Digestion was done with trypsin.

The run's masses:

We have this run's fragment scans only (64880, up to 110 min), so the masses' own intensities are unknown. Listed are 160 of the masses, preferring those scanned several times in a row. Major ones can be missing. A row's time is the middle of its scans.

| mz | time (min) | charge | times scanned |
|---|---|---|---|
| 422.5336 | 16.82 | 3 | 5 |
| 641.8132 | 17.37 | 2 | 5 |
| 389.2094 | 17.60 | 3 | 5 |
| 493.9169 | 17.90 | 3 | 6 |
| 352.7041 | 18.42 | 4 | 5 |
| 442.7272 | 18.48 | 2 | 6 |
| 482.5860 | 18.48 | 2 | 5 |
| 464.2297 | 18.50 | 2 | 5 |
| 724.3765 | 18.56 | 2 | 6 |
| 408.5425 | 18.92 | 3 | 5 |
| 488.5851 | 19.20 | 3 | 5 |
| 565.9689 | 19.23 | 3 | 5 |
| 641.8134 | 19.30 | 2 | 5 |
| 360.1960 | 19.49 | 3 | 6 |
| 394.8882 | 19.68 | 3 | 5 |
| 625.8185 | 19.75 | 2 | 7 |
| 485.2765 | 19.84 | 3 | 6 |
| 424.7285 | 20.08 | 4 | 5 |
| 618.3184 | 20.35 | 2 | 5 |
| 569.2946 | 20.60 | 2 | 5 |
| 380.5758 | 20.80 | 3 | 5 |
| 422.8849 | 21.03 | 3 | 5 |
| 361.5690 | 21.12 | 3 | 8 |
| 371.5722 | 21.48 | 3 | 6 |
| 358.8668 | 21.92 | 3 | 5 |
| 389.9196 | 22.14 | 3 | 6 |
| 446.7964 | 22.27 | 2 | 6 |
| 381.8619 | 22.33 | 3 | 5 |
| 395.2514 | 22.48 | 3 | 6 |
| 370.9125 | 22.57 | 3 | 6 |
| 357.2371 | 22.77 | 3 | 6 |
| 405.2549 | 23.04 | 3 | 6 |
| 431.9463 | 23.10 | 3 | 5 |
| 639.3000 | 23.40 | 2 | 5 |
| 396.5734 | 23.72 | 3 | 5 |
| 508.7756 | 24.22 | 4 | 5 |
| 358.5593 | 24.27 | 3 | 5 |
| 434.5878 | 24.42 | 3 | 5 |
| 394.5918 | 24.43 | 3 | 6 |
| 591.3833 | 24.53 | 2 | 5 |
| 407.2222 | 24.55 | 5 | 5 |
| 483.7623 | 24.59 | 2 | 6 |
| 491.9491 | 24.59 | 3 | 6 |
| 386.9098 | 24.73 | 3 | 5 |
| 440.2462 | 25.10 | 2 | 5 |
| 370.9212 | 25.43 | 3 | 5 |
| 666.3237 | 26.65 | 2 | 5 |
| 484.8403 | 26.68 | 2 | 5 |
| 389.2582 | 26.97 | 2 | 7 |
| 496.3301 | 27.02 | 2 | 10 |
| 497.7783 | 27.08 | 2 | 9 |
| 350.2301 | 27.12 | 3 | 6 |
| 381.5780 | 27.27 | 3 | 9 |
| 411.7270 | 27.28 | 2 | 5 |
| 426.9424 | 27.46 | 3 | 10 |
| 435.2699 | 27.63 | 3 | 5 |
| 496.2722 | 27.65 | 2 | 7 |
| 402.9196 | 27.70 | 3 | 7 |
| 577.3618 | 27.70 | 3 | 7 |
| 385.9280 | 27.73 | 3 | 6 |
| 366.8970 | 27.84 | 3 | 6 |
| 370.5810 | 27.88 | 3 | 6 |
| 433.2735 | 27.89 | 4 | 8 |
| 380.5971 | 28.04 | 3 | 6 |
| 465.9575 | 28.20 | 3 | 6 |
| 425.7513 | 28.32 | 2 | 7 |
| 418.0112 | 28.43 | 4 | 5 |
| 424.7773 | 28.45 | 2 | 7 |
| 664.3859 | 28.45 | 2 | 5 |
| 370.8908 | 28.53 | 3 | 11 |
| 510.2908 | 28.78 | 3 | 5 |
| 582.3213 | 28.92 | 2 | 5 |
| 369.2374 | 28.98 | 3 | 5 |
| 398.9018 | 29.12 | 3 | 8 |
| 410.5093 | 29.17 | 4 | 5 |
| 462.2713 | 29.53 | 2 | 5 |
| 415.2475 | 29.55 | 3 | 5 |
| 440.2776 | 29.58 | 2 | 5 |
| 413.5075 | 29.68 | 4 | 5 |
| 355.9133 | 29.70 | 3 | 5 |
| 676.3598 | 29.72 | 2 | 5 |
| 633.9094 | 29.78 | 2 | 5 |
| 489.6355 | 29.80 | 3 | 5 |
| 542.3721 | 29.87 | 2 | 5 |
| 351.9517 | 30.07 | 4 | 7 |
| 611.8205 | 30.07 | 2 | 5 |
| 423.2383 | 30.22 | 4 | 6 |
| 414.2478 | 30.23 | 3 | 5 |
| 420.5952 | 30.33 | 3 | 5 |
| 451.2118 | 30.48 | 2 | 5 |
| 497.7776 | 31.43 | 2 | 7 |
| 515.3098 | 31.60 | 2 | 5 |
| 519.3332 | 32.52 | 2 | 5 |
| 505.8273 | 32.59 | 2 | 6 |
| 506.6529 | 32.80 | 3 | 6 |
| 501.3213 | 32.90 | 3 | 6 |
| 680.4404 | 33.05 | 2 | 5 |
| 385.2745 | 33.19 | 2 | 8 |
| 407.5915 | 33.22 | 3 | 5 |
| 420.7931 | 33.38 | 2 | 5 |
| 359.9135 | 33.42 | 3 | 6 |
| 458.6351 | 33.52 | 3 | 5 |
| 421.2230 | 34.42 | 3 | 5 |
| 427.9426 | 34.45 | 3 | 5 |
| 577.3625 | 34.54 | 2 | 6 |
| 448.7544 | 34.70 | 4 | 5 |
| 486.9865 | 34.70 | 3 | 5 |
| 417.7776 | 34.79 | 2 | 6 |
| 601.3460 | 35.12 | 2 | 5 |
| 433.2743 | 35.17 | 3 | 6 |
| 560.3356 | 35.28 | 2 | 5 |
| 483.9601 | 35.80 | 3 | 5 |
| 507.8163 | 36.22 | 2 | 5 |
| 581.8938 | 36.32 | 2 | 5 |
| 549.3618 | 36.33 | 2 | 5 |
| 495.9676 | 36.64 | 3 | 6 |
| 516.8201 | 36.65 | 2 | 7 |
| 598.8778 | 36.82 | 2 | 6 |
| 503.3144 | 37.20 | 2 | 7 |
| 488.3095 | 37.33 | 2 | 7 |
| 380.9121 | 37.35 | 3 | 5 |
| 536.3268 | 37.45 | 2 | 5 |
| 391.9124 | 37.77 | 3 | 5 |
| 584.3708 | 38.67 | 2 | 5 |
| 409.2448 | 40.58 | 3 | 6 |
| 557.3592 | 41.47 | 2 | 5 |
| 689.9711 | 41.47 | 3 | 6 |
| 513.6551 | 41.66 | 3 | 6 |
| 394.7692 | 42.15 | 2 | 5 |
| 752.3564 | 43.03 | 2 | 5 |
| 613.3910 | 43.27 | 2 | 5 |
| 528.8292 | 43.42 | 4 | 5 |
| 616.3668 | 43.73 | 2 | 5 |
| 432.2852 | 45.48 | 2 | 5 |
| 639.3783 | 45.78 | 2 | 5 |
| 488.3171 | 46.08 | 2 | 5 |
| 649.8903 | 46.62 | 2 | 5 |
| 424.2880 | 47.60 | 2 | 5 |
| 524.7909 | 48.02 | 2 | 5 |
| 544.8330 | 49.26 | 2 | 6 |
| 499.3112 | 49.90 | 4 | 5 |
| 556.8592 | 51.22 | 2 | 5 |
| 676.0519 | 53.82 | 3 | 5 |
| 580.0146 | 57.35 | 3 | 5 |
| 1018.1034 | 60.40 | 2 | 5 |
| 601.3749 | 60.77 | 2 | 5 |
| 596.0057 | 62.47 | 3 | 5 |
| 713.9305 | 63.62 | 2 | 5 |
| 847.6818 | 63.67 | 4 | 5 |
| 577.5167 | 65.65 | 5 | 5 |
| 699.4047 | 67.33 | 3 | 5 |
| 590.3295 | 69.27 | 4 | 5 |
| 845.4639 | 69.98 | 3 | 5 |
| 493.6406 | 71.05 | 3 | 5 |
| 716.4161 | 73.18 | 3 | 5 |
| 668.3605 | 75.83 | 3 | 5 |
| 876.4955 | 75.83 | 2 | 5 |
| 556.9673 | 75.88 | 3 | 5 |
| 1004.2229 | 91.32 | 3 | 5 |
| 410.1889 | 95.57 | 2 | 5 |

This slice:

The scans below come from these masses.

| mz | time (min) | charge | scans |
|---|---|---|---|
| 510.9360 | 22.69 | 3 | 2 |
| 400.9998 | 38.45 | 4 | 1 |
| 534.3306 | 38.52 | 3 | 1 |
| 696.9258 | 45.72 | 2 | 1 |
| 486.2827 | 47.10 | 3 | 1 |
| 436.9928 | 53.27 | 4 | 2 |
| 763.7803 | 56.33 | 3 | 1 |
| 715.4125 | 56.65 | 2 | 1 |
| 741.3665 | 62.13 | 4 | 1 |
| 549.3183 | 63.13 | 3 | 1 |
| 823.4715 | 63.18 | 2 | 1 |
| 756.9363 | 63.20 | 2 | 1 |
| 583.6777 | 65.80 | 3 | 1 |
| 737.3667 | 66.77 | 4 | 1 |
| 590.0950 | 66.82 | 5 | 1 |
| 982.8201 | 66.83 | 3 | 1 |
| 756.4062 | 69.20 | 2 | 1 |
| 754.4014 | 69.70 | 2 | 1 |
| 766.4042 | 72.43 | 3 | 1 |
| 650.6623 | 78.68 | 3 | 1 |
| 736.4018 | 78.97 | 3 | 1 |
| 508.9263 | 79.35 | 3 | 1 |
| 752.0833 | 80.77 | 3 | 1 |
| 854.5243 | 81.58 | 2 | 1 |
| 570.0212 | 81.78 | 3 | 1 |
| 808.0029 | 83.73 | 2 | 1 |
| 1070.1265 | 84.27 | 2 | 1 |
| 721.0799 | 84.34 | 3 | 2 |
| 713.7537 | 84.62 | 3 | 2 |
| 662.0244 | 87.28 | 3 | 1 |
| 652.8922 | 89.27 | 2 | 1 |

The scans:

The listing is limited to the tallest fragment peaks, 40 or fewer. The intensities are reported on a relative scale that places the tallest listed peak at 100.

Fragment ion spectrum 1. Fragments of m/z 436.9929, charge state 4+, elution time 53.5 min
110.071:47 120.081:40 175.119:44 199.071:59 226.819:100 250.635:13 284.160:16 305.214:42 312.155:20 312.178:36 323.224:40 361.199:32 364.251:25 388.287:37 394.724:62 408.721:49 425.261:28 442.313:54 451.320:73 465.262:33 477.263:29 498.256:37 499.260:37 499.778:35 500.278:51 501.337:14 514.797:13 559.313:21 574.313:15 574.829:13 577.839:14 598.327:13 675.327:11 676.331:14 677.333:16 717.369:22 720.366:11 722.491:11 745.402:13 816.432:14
Ions assigned:
110.071,imm H
175.119,y1
305.214,whole tag
312.178,y2
408.721,b4^2
425.261,y3
465.262,b5^2
501.337,b2-64
514.797,b6^2
717.369,y5
816.432,b4
Candidate: [+304.2071]-IM[+15.9949]NHLVYELHR
Estimated confidence: high

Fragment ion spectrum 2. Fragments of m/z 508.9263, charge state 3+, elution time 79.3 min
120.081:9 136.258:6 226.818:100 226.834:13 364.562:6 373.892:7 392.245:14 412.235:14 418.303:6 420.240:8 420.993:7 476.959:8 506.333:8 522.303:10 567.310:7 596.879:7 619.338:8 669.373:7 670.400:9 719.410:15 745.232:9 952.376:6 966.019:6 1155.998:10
Ions assigned:
120.081,imm F
392.245,a1
420.240,b1
522.303,y4
567.310,b2
669.373,y5
Candidate: [+304.2071]-DFSDSFFTVR
Estimated confidence: fairly high

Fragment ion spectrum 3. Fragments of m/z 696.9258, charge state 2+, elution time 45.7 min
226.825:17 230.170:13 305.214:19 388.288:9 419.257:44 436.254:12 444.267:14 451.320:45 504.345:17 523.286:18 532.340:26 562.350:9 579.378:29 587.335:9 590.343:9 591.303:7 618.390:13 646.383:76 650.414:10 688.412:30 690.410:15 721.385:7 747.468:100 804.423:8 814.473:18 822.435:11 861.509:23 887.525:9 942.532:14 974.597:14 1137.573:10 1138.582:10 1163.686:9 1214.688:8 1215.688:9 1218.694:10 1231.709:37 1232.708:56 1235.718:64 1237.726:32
Ions assigned:
305.214,whole tag
419.257,b1
451.320,y1
504.345,a2
532.340,b2
562.350,y2-17
579.378,y2
618.390,a3
646.383,b3
650.414,y3
688.412,precursor-17^2
747.468,y4
814.473,b5
861.509,y5
942.532,b6
974.597,y6
Candidate: [+304.2071]-NLNPAQK[+304.2071]
Estimated confidence: high

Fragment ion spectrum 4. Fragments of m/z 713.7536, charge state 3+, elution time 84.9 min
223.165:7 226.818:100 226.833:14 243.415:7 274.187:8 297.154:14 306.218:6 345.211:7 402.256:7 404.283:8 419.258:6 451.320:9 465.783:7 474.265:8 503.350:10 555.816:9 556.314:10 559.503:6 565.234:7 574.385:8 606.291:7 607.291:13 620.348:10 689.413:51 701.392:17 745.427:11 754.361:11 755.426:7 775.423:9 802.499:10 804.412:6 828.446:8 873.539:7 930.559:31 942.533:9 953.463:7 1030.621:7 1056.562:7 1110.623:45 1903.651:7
Ions assigned:
274.187,y2
297.154,PAQ internal
404.283,b1
474.265,y4
503.350,b2
555.816,y10^2
556.314,y10^2 13C
574.385,b3
689.413,b4
701.392,y6
802.499,b5
873.539,b6
930.559,b7
942.533,y8
1110.623,y10
Candidate: [+304.2071]-VVADIAGVPAQINIAEVR
Estimated confidence: high

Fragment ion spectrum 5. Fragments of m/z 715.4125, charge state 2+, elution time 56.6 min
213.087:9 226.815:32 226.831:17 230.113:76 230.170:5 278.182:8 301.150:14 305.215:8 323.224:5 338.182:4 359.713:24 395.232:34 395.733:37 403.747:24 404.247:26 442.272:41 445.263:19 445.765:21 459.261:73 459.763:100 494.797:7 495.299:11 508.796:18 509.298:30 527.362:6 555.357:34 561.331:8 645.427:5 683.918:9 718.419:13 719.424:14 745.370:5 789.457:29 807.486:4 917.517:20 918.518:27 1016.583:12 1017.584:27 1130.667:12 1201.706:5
Ions assigned:
213.087,y2-17
230.113,y2
301.150,y3
305.215,whole tag
442.272,b1
459.261,b5^2
508.796,b6^2
527.362,a2
555.357,b2
718.419,b3
789.457,b4
917.517,b5
1016.583,b6
Candidate: [+304.2071]-HIYAQVIAPN
Estimated confidence: high

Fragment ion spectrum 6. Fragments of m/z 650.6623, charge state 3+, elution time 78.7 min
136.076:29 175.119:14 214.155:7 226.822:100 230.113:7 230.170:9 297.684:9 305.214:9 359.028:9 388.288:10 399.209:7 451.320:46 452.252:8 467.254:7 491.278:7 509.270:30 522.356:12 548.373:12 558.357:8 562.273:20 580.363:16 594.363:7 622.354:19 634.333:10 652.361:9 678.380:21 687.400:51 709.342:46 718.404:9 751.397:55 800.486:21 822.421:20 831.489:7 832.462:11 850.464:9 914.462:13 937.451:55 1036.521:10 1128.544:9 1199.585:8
Ions assigned:
136.076,imm Y
175.119,y1
305.214,whole tag
399.209,y3
452.252,b1
509.270,b2
558.357,b3-64
562.273,y4
594.363,a3
622.354,b3
687.400,b4-64
709.342,y5
751.397,b4
822.421,y6
850.464,b5-64
914.462,b5
937.451,y7
1036.521,y8
1199.585,y9
Candidate: [+304.2071]-M[+15.9949]GLEYVDIFYSHR
Estimated confidence: high

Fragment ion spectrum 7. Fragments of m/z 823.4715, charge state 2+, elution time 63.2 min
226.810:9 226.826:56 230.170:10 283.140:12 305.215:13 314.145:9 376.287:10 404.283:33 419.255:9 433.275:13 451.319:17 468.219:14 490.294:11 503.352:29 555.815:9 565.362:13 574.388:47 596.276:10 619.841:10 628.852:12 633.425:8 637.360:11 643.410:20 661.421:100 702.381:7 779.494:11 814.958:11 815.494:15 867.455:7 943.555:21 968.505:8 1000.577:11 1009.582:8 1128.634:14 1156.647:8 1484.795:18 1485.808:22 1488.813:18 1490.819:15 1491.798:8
Ions assigned:
305.215,whole tag
419.255,b1
451.319,y1
490.294,b2
565.362,y2
637.360,b3
661.421,y3-17
779.494,y4
814.958,precursor-17^2
867.455,b5
968.505,b6
1009.582,y6
1156.647,y7
Candidate: [+304.2071]-NAFTETLNK[+304.2071]
Estimated confidence: high

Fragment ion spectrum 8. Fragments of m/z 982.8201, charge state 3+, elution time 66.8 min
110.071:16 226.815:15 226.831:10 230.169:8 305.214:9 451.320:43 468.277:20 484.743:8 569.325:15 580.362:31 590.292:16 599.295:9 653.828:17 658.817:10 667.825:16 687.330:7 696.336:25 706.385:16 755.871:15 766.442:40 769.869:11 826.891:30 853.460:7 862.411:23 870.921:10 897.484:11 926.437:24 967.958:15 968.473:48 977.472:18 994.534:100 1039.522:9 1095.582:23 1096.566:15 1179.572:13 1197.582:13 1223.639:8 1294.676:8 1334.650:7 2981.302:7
Ions assigned:
110.071,imm H
305.214,whole tag
451.320,y1
468.277,b1
484.743,b5^2
569.325,b2
580.362,y2
590.292,b8-18^2
599.295,b8^2
658.817,b9-18^2
667.825,b9^2
687.330,b10-18^2
696.336,b10^2
706.385,b3
766.442,y3
769.869,b11^2
826.891,b12^2
862.411,b13^2
897.484,y4
926.437,b14^2
967.958,b15-18^2
968.473,b5
994.534,y5
1039.522,b6
1095.582,y6
1179.572,b8-18
1197.582,b8
1223.639,y7
1294.676,y8
1334.650,b9
Candidate: [+304.2071]-YTHFDAGTHGFNAQTPMWEK[+304.2071]
Estimated confidence: high

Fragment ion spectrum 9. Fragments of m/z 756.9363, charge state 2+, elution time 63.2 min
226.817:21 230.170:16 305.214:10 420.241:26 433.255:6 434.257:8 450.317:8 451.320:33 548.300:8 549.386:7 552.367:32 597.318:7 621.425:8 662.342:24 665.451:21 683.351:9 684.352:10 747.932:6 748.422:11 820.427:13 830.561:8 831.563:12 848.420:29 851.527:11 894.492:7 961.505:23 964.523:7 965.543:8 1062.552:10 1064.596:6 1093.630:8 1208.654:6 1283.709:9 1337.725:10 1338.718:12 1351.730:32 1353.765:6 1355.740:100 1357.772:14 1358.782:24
Ions assigned:
305.214,whole tag
420.241,b1
451.320,y1
548.300,b2
552.367,y2
662.342,b3
665.451,y3
747.932,precursor-18^2
748.422,precursor-17^2
820.427,a4
848.420,b4
851.527,y4
961.505,b5
1062.552,b6
1093.630,y6
Candidate: [+304.2071]-DQNWLTK[+304.2071]
Estimated confidence: high

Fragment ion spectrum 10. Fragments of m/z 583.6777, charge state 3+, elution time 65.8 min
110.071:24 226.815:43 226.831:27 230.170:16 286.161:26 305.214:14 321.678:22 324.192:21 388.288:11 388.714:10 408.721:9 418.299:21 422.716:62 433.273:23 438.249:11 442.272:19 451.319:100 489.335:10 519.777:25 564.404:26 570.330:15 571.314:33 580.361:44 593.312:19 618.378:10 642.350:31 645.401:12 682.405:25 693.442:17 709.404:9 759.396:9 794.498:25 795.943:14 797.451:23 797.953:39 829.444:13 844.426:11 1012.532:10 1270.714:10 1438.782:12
Ions assigned:
305.214,whole tag
324.192,b3^2
388.714,b4^2
438.249,b5^2
451.319,y1
519.777,b6^2
564.404,y2
593.312,b7^2
759.396,b4-17
Candidate: [+304.2071]-RADEVYFLK[+304.2071]
Estimated confidence: high

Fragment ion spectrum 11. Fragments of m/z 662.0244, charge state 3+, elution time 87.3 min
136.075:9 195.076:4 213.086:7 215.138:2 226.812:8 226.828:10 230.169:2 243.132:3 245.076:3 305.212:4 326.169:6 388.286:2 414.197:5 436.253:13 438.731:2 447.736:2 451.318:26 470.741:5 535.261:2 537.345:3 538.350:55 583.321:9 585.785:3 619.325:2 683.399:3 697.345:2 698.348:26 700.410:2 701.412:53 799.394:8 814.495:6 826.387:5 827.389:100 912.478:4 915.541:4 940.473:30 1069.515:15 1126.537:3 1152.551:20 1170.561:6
Ions assigned:
136.075,imm Y
215.138,TL internal
243.132,EI internal
245.076,DE internal
305.212,whole tag
436.253,b1
451.318,y1
538.350,y2
583.321,b2
683.399,y3-18
698.348,b3
701.412,y3
799.394,a4
814.495,y4
827.389,b4
912.478,a5
915.541,y5
940.473,b5
1069.515,b6
1152.551,b7-18
1170.561,b7
Candidate: [+304.2071]-MFDEIETLYSK[+304.2071]
Estimated confidence: high

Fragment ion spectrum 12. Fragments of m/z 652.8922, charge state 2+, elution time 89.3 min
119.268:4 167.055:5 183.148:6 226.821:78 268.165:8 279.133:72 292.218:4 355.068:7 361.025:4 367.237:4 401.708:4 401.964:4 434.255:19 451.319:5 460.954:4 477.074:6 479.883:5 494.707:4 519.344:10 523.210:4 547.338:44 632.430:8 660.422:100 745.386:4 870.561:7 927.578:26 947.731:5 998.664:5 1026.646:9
Ions assigned:
268.165,PIG internal
279.133,y2
434.255,b1
519.344,a2
547.338,b2
632.430,a3
660.422,b3
870.561,b5
927.578,b6
1026.646,b7
Candidate: [+304.2071]-EILPIGVPY
Estimated confidence: high

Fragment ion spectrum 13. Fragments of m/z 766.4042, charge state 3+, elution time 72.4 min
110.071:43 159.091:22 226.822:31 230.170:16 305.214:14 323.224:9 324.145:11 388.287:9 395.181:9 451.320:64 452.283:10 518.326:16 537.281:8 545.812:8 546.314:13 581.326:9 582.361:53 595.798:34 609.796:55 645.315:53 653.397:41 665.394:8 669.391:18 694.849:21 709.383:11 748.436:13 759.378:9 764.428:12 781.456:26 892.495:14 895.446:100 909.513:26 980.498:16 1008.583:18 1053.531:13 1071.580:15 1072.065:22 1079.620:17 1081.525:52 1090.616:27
Ions assigned:
110.071,imm H
159.091,imm W
305.214,whole tag
324.145,WH internal
395.181,WHA internal
451.320,y1
452.283,b1
581.326,b2
582.361,y2
609.796,b7^2
645.315,b8^2
653.397,y3
694.849,b9^2
709.383,b3
764.428,y4-17
781.456,y4
892.495,y5-17
895.446,b5
909.513,y5
1008.583,y6
1053.531,a6
1079.620,y7
1081.525,b6
Candidate: [+304.2071]-FEQADWHAVQQAMK[+304.2071]
Estimated confidence: high

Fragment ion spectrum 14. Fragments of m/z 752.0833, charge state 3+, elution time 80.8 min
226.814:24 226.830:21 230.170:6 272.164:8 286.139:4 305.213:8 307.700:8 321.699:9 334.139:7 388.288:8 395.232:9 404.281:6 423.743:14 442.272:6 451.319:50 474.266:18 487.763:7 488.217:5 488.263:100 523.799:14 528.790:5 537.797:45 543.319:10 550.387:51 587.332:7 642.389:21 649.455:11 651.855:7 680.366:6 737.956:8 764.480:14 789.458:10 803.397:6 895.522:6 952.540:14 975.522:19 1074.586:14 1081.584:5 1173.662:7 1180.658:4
Ions assigned:
272.164,b2^2
286.139,GEV internal
305.213,whole tag
321.699,b3^2
334.139,FGE internal
395.232,b4^2
423.743,b5^2
442.272,b1
451.319,y1
488.263,b6^2
528.790,b7-18^2
537.797,b7^2
543.319,b2
550.387,y2
587.332,b8^2
642.389,b3
649.455,y3
651.855,b9^2
680.366,b10^2
764.480,y4
789.458,b4
803.397,b12^2
895.522,y5
952.540,y6
975.522,b6
1074.586,b7
1081.584,y7
1173.662,b8
1180.658,y8
Candidate: [+304.2071]-HTVFGEVVEGMDVVK[+304.2071]
Estimated confidence: high

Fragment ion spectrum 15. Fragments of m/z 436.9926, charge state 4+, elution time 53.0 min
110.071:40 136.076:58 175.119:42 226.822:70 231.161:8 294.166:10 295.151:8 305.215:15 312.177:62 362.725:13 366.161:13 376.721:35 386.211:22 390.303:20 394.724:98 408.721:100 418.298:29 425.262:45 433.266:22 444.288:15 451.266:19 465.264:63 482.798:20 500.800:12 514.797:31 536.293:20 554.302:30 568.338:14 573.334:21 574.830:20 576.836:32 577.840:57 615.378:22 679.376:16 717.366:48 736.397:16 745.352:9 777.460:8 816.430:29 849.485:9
Same precursor as scan 1. The peaks in common include scan 1's b4, b4^2, b5^2, b6^2, y1, y2, y3 and y5.
Ions assigned:
110.071,imm H
136.076,imm Y
175.119,y1
294.166,y2-18
295.151,y2-17
305.215,whole tag
312.177,y2
390.303,a1
408.721,b4^2
418.298,b1
425.262,y3
465.264,b5^2
514.797,b6^2
536.293,y4-18
554.302,y4
615.378,b3-64
679.376,b3
717.366,y5
816.430,b4
Candidate: [+304.2071]-IM[+15.9949]NHLVYELHR
Estimated confidence: high

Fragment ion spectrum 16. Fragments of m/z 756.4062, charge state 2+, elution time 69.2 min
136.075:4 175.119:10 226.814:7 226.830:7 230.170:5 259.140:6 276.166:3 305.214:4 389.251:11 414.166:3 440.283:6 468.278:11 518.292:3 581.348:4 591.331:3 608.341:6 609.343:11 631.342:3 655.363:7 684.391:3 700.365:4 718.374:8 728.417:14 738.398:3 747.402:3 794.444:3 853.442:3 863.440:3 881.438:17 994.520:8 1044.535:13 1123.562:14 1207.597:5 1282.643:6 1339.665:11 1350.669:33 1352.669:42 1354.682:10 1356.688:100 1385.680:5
Ions assigned:
136.075,imm Y
175.119,y1
259.140,y2-17
276.166,y2
305.214,whole tag
389.251,y3
414.166,YSY internal
440.283,a1
468.278,b1
518.292,y4
631.342,b2
700.365,b3-18
718.374,b3
747.402,precursor-18^2
794.444,y6
853.442,a4
881.438,b4
994.520,b5
1044.535,y8
1123.562,b6
Candidate: [+304.2071]-YYSYIEITR
Estimated confidence: high

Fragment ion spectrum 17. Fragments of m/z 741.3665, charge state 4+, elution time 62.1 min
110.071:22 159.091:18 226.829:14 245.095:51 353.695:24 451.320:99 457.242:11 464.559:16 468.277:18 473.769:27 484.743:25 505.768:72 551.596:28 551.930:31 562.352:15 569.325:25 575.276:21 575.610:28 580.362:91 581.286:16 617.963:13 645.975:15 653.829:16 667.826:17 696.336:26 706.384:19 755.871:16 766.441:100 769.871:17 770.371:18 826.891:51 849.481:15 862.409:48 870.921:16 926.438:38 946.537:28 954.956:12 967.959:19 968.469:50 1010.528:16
Relative to scan 8, this peptide measures about 16.00 Da heavier. Recurring here: scan 8's b10^2, b11^2, b12^2, b13^2, b14^2, y1, y2 and y3. Moved by the same mass: that scan's y5 to 1010.528.
Ions assigned:
110.071,imm H
159.091,imm W
245.095,PM[+15.9949] internal
353.695,b3^2
451.320,y1
457.242,y4^2
464.559,b10^3
468.277,b1
473.769,y5-64^2
484.743,b5^2
505.768,y5^2
551.596,b12^3
551.930,b12^3 13C
562.352,y2-18
569.325,b2
575.276,b13^3
575.610,b13^3 13C
580.362,y2
617.963,b14^3
667.826,b9^2
696.336,b10^2
706.384,b3
766.441,y3
769.871,b11^2
770.371,b11^2 13C
826.891,b12^2
849.481,y4-64
862.409,b13^2
926.438,b14^2
967.959,b15-18^2
1010.528,y5
Candidate: [+304.2071]-YTHFDAGTHGFNAQTPM[+15.9949]WEK[+304.2071]
Estimated confidence: high

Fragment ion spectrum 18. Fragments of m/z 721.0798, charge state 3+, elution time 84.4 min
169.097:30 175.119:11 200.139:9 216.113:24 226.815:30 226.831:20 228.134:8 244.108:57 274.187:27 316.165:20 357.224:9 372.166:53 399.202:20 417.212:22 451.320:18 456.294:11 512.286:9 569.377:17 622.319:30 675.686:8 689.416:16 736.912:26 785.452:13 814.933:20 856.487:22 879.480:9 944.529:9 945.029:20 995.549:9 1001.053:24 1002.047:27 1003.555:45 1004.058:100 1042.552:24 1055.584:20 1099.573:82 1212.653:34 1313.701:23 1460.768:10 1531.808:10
Ions assigned:
175.119,y1
274.187,y2
689.416,b4
736.912,y14^2
879.480,y17^2
Candidate: [+304.2071]-VVADIAGVPAQINIAEVR with a sodium ion in place of a proton (+21.982 Da); the site is not settled
Estimated confidence: very low

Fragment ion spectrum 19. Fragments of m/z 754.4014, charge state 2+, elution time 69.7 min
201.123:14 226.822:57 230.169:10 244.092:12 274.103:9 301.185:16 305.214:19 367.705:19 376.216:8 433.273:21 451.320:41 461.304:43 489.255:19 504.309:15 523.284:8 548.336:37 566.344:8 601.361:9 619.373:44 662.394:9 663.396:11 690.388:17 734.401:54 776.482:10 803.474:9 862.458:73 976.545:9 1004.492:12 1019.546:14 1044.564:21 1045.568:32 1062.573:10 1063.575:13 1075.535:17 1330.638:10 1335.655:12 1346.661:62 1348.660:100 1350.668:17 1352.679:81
Ions assigned:
305.214,whole tag
433.273,b1
489.255,y3
504.309,b2
662.394,a3
690.388,b3
803.474,b4
1004.492,y7
1019.546,b6
1075.535,y8
Candidate: [+304.2071]-QAWISEWQR
Estimated confidence: fairly high

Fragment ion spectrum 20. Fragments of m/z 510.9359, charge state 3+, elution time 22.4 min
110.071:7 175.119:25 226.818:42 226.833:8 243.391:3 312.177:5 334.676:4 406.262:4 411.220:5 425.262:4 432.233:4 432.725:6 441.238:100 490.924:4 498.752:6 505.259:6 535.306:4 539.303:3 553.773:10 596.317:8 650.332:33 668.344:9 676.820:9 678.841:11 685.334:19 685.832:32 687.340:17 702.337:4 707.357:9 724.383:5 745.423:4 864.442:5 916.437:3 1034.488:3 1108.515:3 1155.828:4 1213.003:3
Ions assigned:
110.071,imm H
175.119,y1
312.177,y2
334.676,y5^2
406.262,b1
425.262,y3
432.233,b5^2
432.725,y7-17^2
441.238,y7^2
498.752,y8^2
505.259,precursor-17^3
535.306,b2
539.303,y4
553.773,b7^2
650.332,b3
668.344,y5
678.841,b9^2
707.357,b4
864.442,y7-17
1108.515,y9-17
Candidate: [+304.2071]-TEDGRENLHR
Estimated confidence: high

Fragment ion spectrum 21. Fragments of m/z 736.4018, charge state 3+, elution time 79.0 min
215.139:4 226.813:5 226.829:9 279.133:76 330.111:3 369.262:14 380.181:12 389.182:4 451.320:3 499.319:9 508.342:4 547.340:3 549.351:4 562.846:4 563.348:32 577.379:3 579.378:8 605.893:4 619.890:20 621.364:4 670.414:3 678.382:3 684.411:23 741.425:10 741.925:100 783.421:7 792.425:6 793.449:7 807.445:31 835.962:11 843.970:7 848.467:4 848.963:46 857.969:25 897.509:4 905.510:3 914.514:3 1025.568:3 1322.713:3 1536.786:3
Ions assigned:
215.139,TI internal
279.133,y2
369.262,b1^2
380.181,y3
389.182,PYQ internal
499.319,b3^2
563.348,b4^2
619.890,b5^2
684.411,b6^2
741.925,b7^2
807.445,b8^2
848.963,b9-18^2
857.969,b9^2
905.510,b10-18^2
914.514,b10^2
Candidate: [+304.2071]-K[+304.2071]PYQLEDMTITPY
Estimated confidence: high

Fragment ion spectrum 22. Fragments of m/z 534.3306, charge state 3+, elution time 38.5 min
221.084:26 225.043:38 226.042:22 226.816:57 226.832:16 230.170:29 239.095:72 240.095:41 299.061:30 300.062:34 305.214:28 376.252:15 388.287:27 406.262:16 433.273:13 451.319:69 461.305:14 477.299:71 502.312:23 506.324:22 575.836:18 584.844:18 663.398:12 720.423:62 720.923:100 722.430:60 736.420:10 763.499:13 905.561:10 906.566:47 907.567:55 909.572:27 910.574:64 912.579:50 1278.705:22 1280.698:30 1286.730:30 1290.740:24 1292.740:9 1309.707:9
Ions assigned:
305.214,whole tag
433.273,b1
451.319,y1
575.836,b7^2
663.398,y3
Candidate: [+304.2071]-QIHVRPDK[+304.2071]
Estimated confidence: fairly high

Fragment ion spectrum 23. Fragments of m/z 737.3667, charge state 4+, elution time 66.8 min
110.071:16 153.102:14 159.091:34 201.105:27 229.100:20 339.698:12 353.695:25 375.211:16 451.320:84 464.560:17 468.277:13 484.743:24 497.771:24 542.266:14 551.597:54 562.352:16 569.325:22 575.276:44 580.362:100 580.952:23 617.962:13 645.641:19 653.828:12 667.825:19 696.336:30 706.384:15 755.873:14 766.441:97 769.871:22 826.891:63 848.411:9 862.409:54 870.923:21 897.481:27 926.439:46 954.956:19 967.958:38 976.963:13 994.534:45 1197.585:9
Same neutral mass as scan 8, in a different charge state and at about the same time. Shared peaks include that scan's b12^2, b13^2, b14^2, y1, y2, y3, y4 and y5.
Ions assigned:
110.071,imm H
159.091,imm W
201.105,PM-28 internal
229.100,PM internal
353.695,b3^2
375.211,y3-17^2
451.320,y1
464.560,b10^3
468.277,b1
484.743,b5^2
497.771,y5^2
551.597,b12^3
562.352,y2-18
569.325,b2
575.276,b13^3
580.362,y2
617.962,b14^3
667.825,b9^2
696.336,b10^2
706.384,b3
766.441,y3
769.871,b11^2
826.891,b12^2
862.409,b13^2
897.481,y4
926.439,b14^2
967.958,b15-18^2
976.963,b15^2
994.534,y5
1197.585,b8
Candidate: [+304.2071]-YTHFDAGTHGFNAQTPMWEK[+304.2071]
Estimated confidence: high

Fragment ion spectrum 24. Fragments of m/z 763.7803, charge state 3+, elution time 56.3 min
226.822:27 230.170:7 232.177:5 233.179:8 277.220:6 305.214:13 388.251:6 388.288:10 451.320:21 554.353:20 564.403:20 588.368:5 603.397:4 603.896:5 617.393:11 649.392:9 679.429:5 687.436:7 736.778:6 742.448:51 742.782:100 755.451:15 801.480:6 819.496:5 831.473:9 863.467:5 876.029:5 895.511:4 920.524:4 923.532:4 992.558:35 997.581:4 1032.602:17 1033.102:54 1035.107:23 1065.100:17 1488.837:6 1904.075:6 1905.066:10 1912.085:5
Ions assigned:
305.214,whole tag
451.320,y1
564.403,y2
588.368,b3-64
649.392,b6^2
679.429,y3
687.436,b4-64
742.448,precursor-64^3
742.782,precursor-64^3 13C
801.480,b5-64
819.496,y9^2
863.467,b10^2
876.029,y10^2
895.511,y5
992.558,y6
Candidate: [+304.2071]-M[+15.9949]SLVNK[+304.2071]PSEDIK[+304.2071]
Estimated confidence: high

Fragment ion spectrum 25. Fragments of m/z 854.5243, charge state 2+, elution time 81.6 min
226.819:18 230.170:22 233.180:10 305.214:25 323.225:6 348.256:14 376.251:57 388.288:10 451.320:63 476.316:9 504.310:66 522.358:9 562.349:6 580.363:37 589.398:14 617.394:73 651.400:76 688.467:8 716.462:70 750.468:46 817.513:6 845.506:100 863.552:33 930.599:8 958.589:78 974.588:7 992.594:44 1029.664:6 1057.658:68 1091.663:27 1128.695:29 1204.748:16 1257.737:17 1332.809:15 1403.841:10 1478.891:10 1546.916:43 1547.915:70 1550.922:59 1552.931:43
Ions assigned:
305.214,whole tag
348.256,a1
376.251,b1
451.320,y1
476.316,a2
504.310,b2
562.349,y2-18
580.363,y2
589.398,a3
617.394,b3
651.400,y3
688.467,a4
716.462,b4
750.468,y4
817.513,a5
845.506,b5
863.552,y5
930.599,a6
958.589,b6
974.588,y6-18
992.594,y6
1029.664,a7
1057.658,b7
1091.663,y7
1128.695,b8
1204.748,y8
1257.737,b9
1332.809,y9
Candidate: [+304.2071]-AQLVELVAEK[+304.2071]
Estimated confidence: high

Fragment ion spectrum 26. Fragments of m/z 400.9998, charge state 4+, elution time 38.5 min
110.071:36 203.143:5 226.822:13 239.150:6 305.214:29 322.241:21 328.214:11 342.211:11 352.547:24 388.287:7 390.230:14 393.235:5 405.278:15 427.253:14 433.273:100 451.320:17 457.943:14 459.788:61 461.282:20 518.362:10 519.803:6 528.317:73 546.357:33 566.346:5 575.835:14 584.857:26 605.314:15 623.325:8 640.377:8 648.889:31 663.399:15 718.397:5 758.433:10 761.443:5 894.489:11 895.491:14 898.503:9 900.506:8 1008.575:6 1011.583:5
Same neutral mass as scan 22, in a different charge state and at about the same time. Recurring here: that scan's b1, b7^2, y1 and y3.
Ions assigned:
110.071,imm H
305.214,whole tag
342.211,b3^2
352.547,y6^3
393.235,HVR internal
405.278,a1
433.273,b1
451.320,y1
459.788,y5^2
461.282,b5-17^2
518.362,a2
519.803,y6-17^2
528.317,y6^2
546.357,b2
566.346,y2
575.835,b7^2
584.857,y7^2
663.399,y3
Candidate: [+304.2071]-QIHVRPDK[+304.2071]
Estimated confidence: high

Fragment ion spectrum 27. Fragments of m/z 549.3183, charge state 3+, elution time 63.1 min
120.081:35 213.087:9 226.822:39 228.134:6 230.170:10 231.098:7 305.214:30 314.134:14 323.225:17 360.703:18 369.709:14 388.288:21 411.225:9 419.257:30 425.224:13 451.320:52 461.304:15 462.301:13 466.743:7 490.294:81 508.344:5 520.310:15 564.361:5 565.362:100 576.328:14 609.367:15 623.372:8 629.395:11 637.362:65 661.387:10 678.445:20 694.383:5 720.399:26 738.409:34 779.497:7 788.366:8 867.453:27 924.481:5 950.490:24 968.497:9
The same neutral mass as scan 7, in a different charge state and at about the same time. Shared peaks include scan 7's b1, b2, b3, b5, b6, y1, y2 and y4.
Ions assigned:
120.081,imm F
213.087,TE-18 internal
228.134,LN internal
231.098,TE internal
305.214,whole tag
419.257,b1
451.320,y1
462.301,a2
490.294,b2
565.362,y2
609.367,a3
637.362,b3
678.445,y3
720.399,b4-18
738.409,b4
779.497,y4
867.453,b5
950.490,b6-18
968.497,b6
Candidate: [+304.2071]-NAFTETLNK[+304.2071]
Estimated confidence: high

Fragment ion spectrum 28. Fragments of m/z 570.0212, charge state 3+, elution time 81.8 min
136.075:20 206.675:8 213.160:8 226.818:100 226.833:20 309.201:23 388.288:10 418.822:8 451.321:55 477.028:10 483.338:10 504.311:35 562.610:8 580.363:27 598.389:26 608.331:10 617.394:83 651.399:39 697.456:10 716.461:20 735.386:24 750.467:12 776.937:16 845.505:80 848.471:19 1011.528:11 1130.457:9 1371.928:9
Same neutral mass as scan 25, at another charge and at about the same time. The peaks in common include that scan's b2, b3, b4, b5, y1, y2, y3 and y4.
Ions assigned:
213.160,LV internal
451.321,y1
504.311,b2
580.363,y2
617.394,b3
651.399,y3
716.461,b4
750.467,y4
845.505,b5
Candidate: [+304.2071]-AQLVELVAEK[+304.2071]
Estimated confidence: high
Probably co-isolated: [+304.2071]-ISDDLYVFK[+304.2071]/3 at m/z 570.00, with y2 598.389, y3 697.456, b4 735.386, b5 848.471, b6 1011.528

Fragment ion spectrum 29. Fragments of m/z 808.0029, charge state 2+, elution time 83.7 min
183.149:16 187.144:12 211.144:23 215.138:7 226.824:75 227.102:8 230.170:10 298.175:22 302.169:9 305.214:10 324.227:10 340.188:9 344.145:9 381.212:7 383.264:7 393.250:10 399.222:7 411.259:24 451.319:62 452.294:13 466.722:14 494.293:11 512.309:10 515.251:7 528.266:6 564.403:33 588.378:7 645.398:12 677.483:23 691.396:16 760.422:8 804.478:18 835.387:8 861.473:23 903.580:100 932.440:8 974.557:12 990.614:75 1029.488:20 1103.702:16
Ions assigned:
183.149,PL-28 internal
187.144,a2
211.144,PL internal
215.138,b2
227.102,PE internal
298.175,ISP internal
302.169,b3
305.214,whole tag
324.227,PLI internal
340.188,PEL internal
381.212,b4-18
399.222,b4
411.259,ISPL internal
451.319,y1
494.293,b5-18
512.309,b5
564.403,y2
677.483,y3
903.580,y5
990.614,y6
1103.702,y7
Candidate: TISPLISPELLK[+304.2071]
Estimated confidence: high

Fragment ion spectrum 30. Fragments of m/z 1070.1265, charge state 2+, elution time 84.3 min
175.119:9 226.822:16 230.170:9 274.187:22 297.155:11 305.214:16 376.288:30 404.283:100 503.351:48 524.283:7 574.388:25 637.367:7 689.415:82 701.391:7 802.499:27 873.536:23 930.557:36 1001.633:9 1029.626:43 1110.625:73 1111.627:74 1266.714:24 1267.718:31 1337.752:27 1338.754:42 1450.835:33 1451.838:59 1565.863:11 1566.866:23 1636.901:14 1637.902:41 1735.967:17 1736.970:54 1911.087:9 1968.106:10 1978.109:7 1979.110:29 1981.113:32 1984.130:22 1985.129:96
The same neutral mass as scan 4, in a different charge state. Shared peaks include scan 4's b3, b4, b5, b6, b7, y2, y6 and y10.
Ions assigned:
175.119,y1
274.187,y2
297.155,PAQ internal
305.214,whole tag
376.288,a1
404.283,b1
503.351,b2
524.283,PAQIN internal
574.388,b3
637.367,PAQINI internal
689.415,b4
701.391,y6
802.499,b5
873.536,b6
930.557,b7
1001.633,a8
1029.626,b8
1110.625,y10
1111.627,y10 13C
1266.714,y12
1267.718,y12 13C
1337.752,y13
1338.754,y13 13C
1450.835,y14
1565.863,y15
1636.901,y16
1735.967,y17
Candidate: [+304.2071]-VVADIAGVPAQINIAEVR
Estimated confidence: high

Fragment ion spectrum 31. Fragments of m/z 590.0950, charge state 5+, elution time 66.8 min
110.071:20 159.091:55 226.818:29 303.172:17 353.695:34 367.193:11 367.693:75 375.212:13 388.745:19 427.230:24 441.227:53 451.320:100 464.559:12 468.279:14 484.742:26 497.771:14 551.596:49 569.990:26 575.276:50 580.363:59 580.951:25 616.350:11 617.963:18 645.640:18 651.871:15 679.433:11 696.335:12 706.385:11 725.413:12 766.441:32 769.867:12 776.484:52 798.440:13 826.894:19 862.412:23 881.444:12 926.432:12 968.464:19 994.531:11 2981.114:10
Same neutral mass as scan 8, in a different charge state and at about the same time. Shared peaks include scan 8's b11^2, b12^2, b13^2, b14^2, y1, y2, y3 and y5.
Ions assigned:
110.071,imm H
159.091,imm W
353.695,b3^2
375.212,y3-17^2
427.230,b4^2
451.320,y1
464.559,b10^3
468.279,b1
484.742,b5^2
497.771,y5^2
551.596,b12^3
575.276,b13^3
580.363,y2
617.963,b14^3
696.335,b10^2
706.385,b3
766.441,y3
769.867,b11^2
826.894,b12^2
862.412,b13^2
926.432,b14^2
994.531,y5
Candidate: [+304.2071]-YTHFDAGTHGFNAQTPMWEK[+304.2071]
Estimated confidence: high

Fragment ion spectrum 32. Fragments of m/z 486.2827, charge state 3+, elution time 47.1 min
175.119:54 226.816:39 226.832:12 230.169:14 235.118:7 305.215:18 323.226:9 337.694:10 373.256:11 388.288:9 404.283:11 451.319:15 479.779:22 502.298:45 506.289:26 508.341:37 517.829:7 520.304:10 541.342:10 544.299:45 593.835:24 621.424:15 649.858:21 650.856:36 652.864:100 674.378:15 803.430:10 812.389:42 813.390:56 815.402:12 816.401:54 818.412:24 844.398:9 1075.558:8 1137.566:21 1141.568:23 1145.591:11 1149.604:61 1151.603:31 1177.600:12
Ions assigned: no assignments
Candidate: no peptide assigned

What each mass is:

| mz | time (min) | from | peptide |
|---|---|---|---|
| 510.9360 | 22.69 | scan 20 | [+304.2071]-TEDGRENLHR |
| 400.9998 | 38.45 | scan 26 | [+304.2071]-QIHVRPDK[+304.2071] |
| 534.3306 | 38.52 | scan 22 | [+304.2071]-QIHVRPDK[+304.2071] |
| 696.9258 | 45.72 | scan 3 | [+304.2071]-NLNPAQK[+304.2071] |
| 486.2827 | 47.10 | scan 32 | unknown |
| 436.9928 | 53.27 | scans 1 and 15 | [+304.2071]-IM[+15.9949]NHLVYELHR |
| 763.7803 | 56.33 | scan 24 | [+304.2071]-M[+15.9949]SLVNK[+304.2071]PSEDIK[+304.2071] |
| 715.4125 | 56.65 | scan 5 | [+304.2071]-HIYAQVIAPN |
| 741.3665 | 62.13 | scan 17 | [+304.2071]-YTHFDAGTHGFNAQTPM[+15.9949]WEK[+304.2071] |
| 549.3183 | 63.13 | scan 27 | [+304.2071]-NAFTETLNK[+304.2071] |
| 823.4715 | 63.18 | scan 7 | [+304.2071]-NAFTETLNK[+304.2071] |
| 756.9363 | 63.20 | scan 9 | [+304.2071]-DQNWLTK[+304.2071] |
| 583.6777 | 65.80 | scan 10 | [+304.2071]-RADEVYFLK[+304.2071] |
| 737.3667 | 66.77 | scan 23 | [+304.2071]-YTHFDAGTHGFNAQTPMWEK[+304.2071] |
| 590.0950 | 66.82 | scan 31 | [+304.2071]-YTHFDAGTHGFNAQTPMWEK[+304.2071] |
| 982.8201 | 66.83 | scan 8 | [+304.2071]-YTHFDAGTHGFNAQTPMWEK[+304.2071] |
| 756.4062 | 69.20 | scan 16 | [+304.2071]-YYSYIEITR |
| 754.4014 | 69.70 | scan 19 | [+304.2071]-QAWISEWQR |
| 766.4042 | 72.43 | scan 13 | [+304.2071]-FEQADWHAVQQAMK[+304.2071] |
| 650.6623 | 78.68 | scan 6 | [+304.2071]-M[+15.9949]GLEYVDIFYSHR |
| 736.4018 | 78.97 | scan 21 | [+304.2071]-K[+304.2071]PYQLEDMTITPY |
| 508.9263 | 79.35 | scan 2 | [+304.2071]-DFSDSFFTVR |
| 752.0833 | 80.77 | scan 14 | [+304.2071]-HTVFGEVVEGMDVVK[+304.2071] |
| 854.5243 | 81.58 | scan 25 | [+304.2071]-AQLVELVAEK[+304.2071] |
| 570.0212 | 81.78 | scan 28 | [+304.2071]-AQLVELVAEK[+304.2071] |
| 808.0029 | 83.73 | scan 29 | TISPLISPELLK[+304.2071] |
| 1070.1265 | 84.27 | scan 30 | [+304.2071]-VVADIAGVPAQINIAEVR |
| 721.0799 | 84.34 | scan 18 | [+304.2071]-VVADIAGVPAQINIAEVR with a sodium ion in place of a proton (+21.982 Da); the site is not settled (only a guess) |
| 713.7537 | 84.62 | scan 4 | [+304.2071]-VVADIAGVPAQINIAEVR |
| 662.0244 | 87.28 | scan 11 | [+304.2071]-MFDEIETLYSK[+304.2071] |
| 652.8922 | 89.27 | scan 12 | [+304.2071]-EILPIGVPY |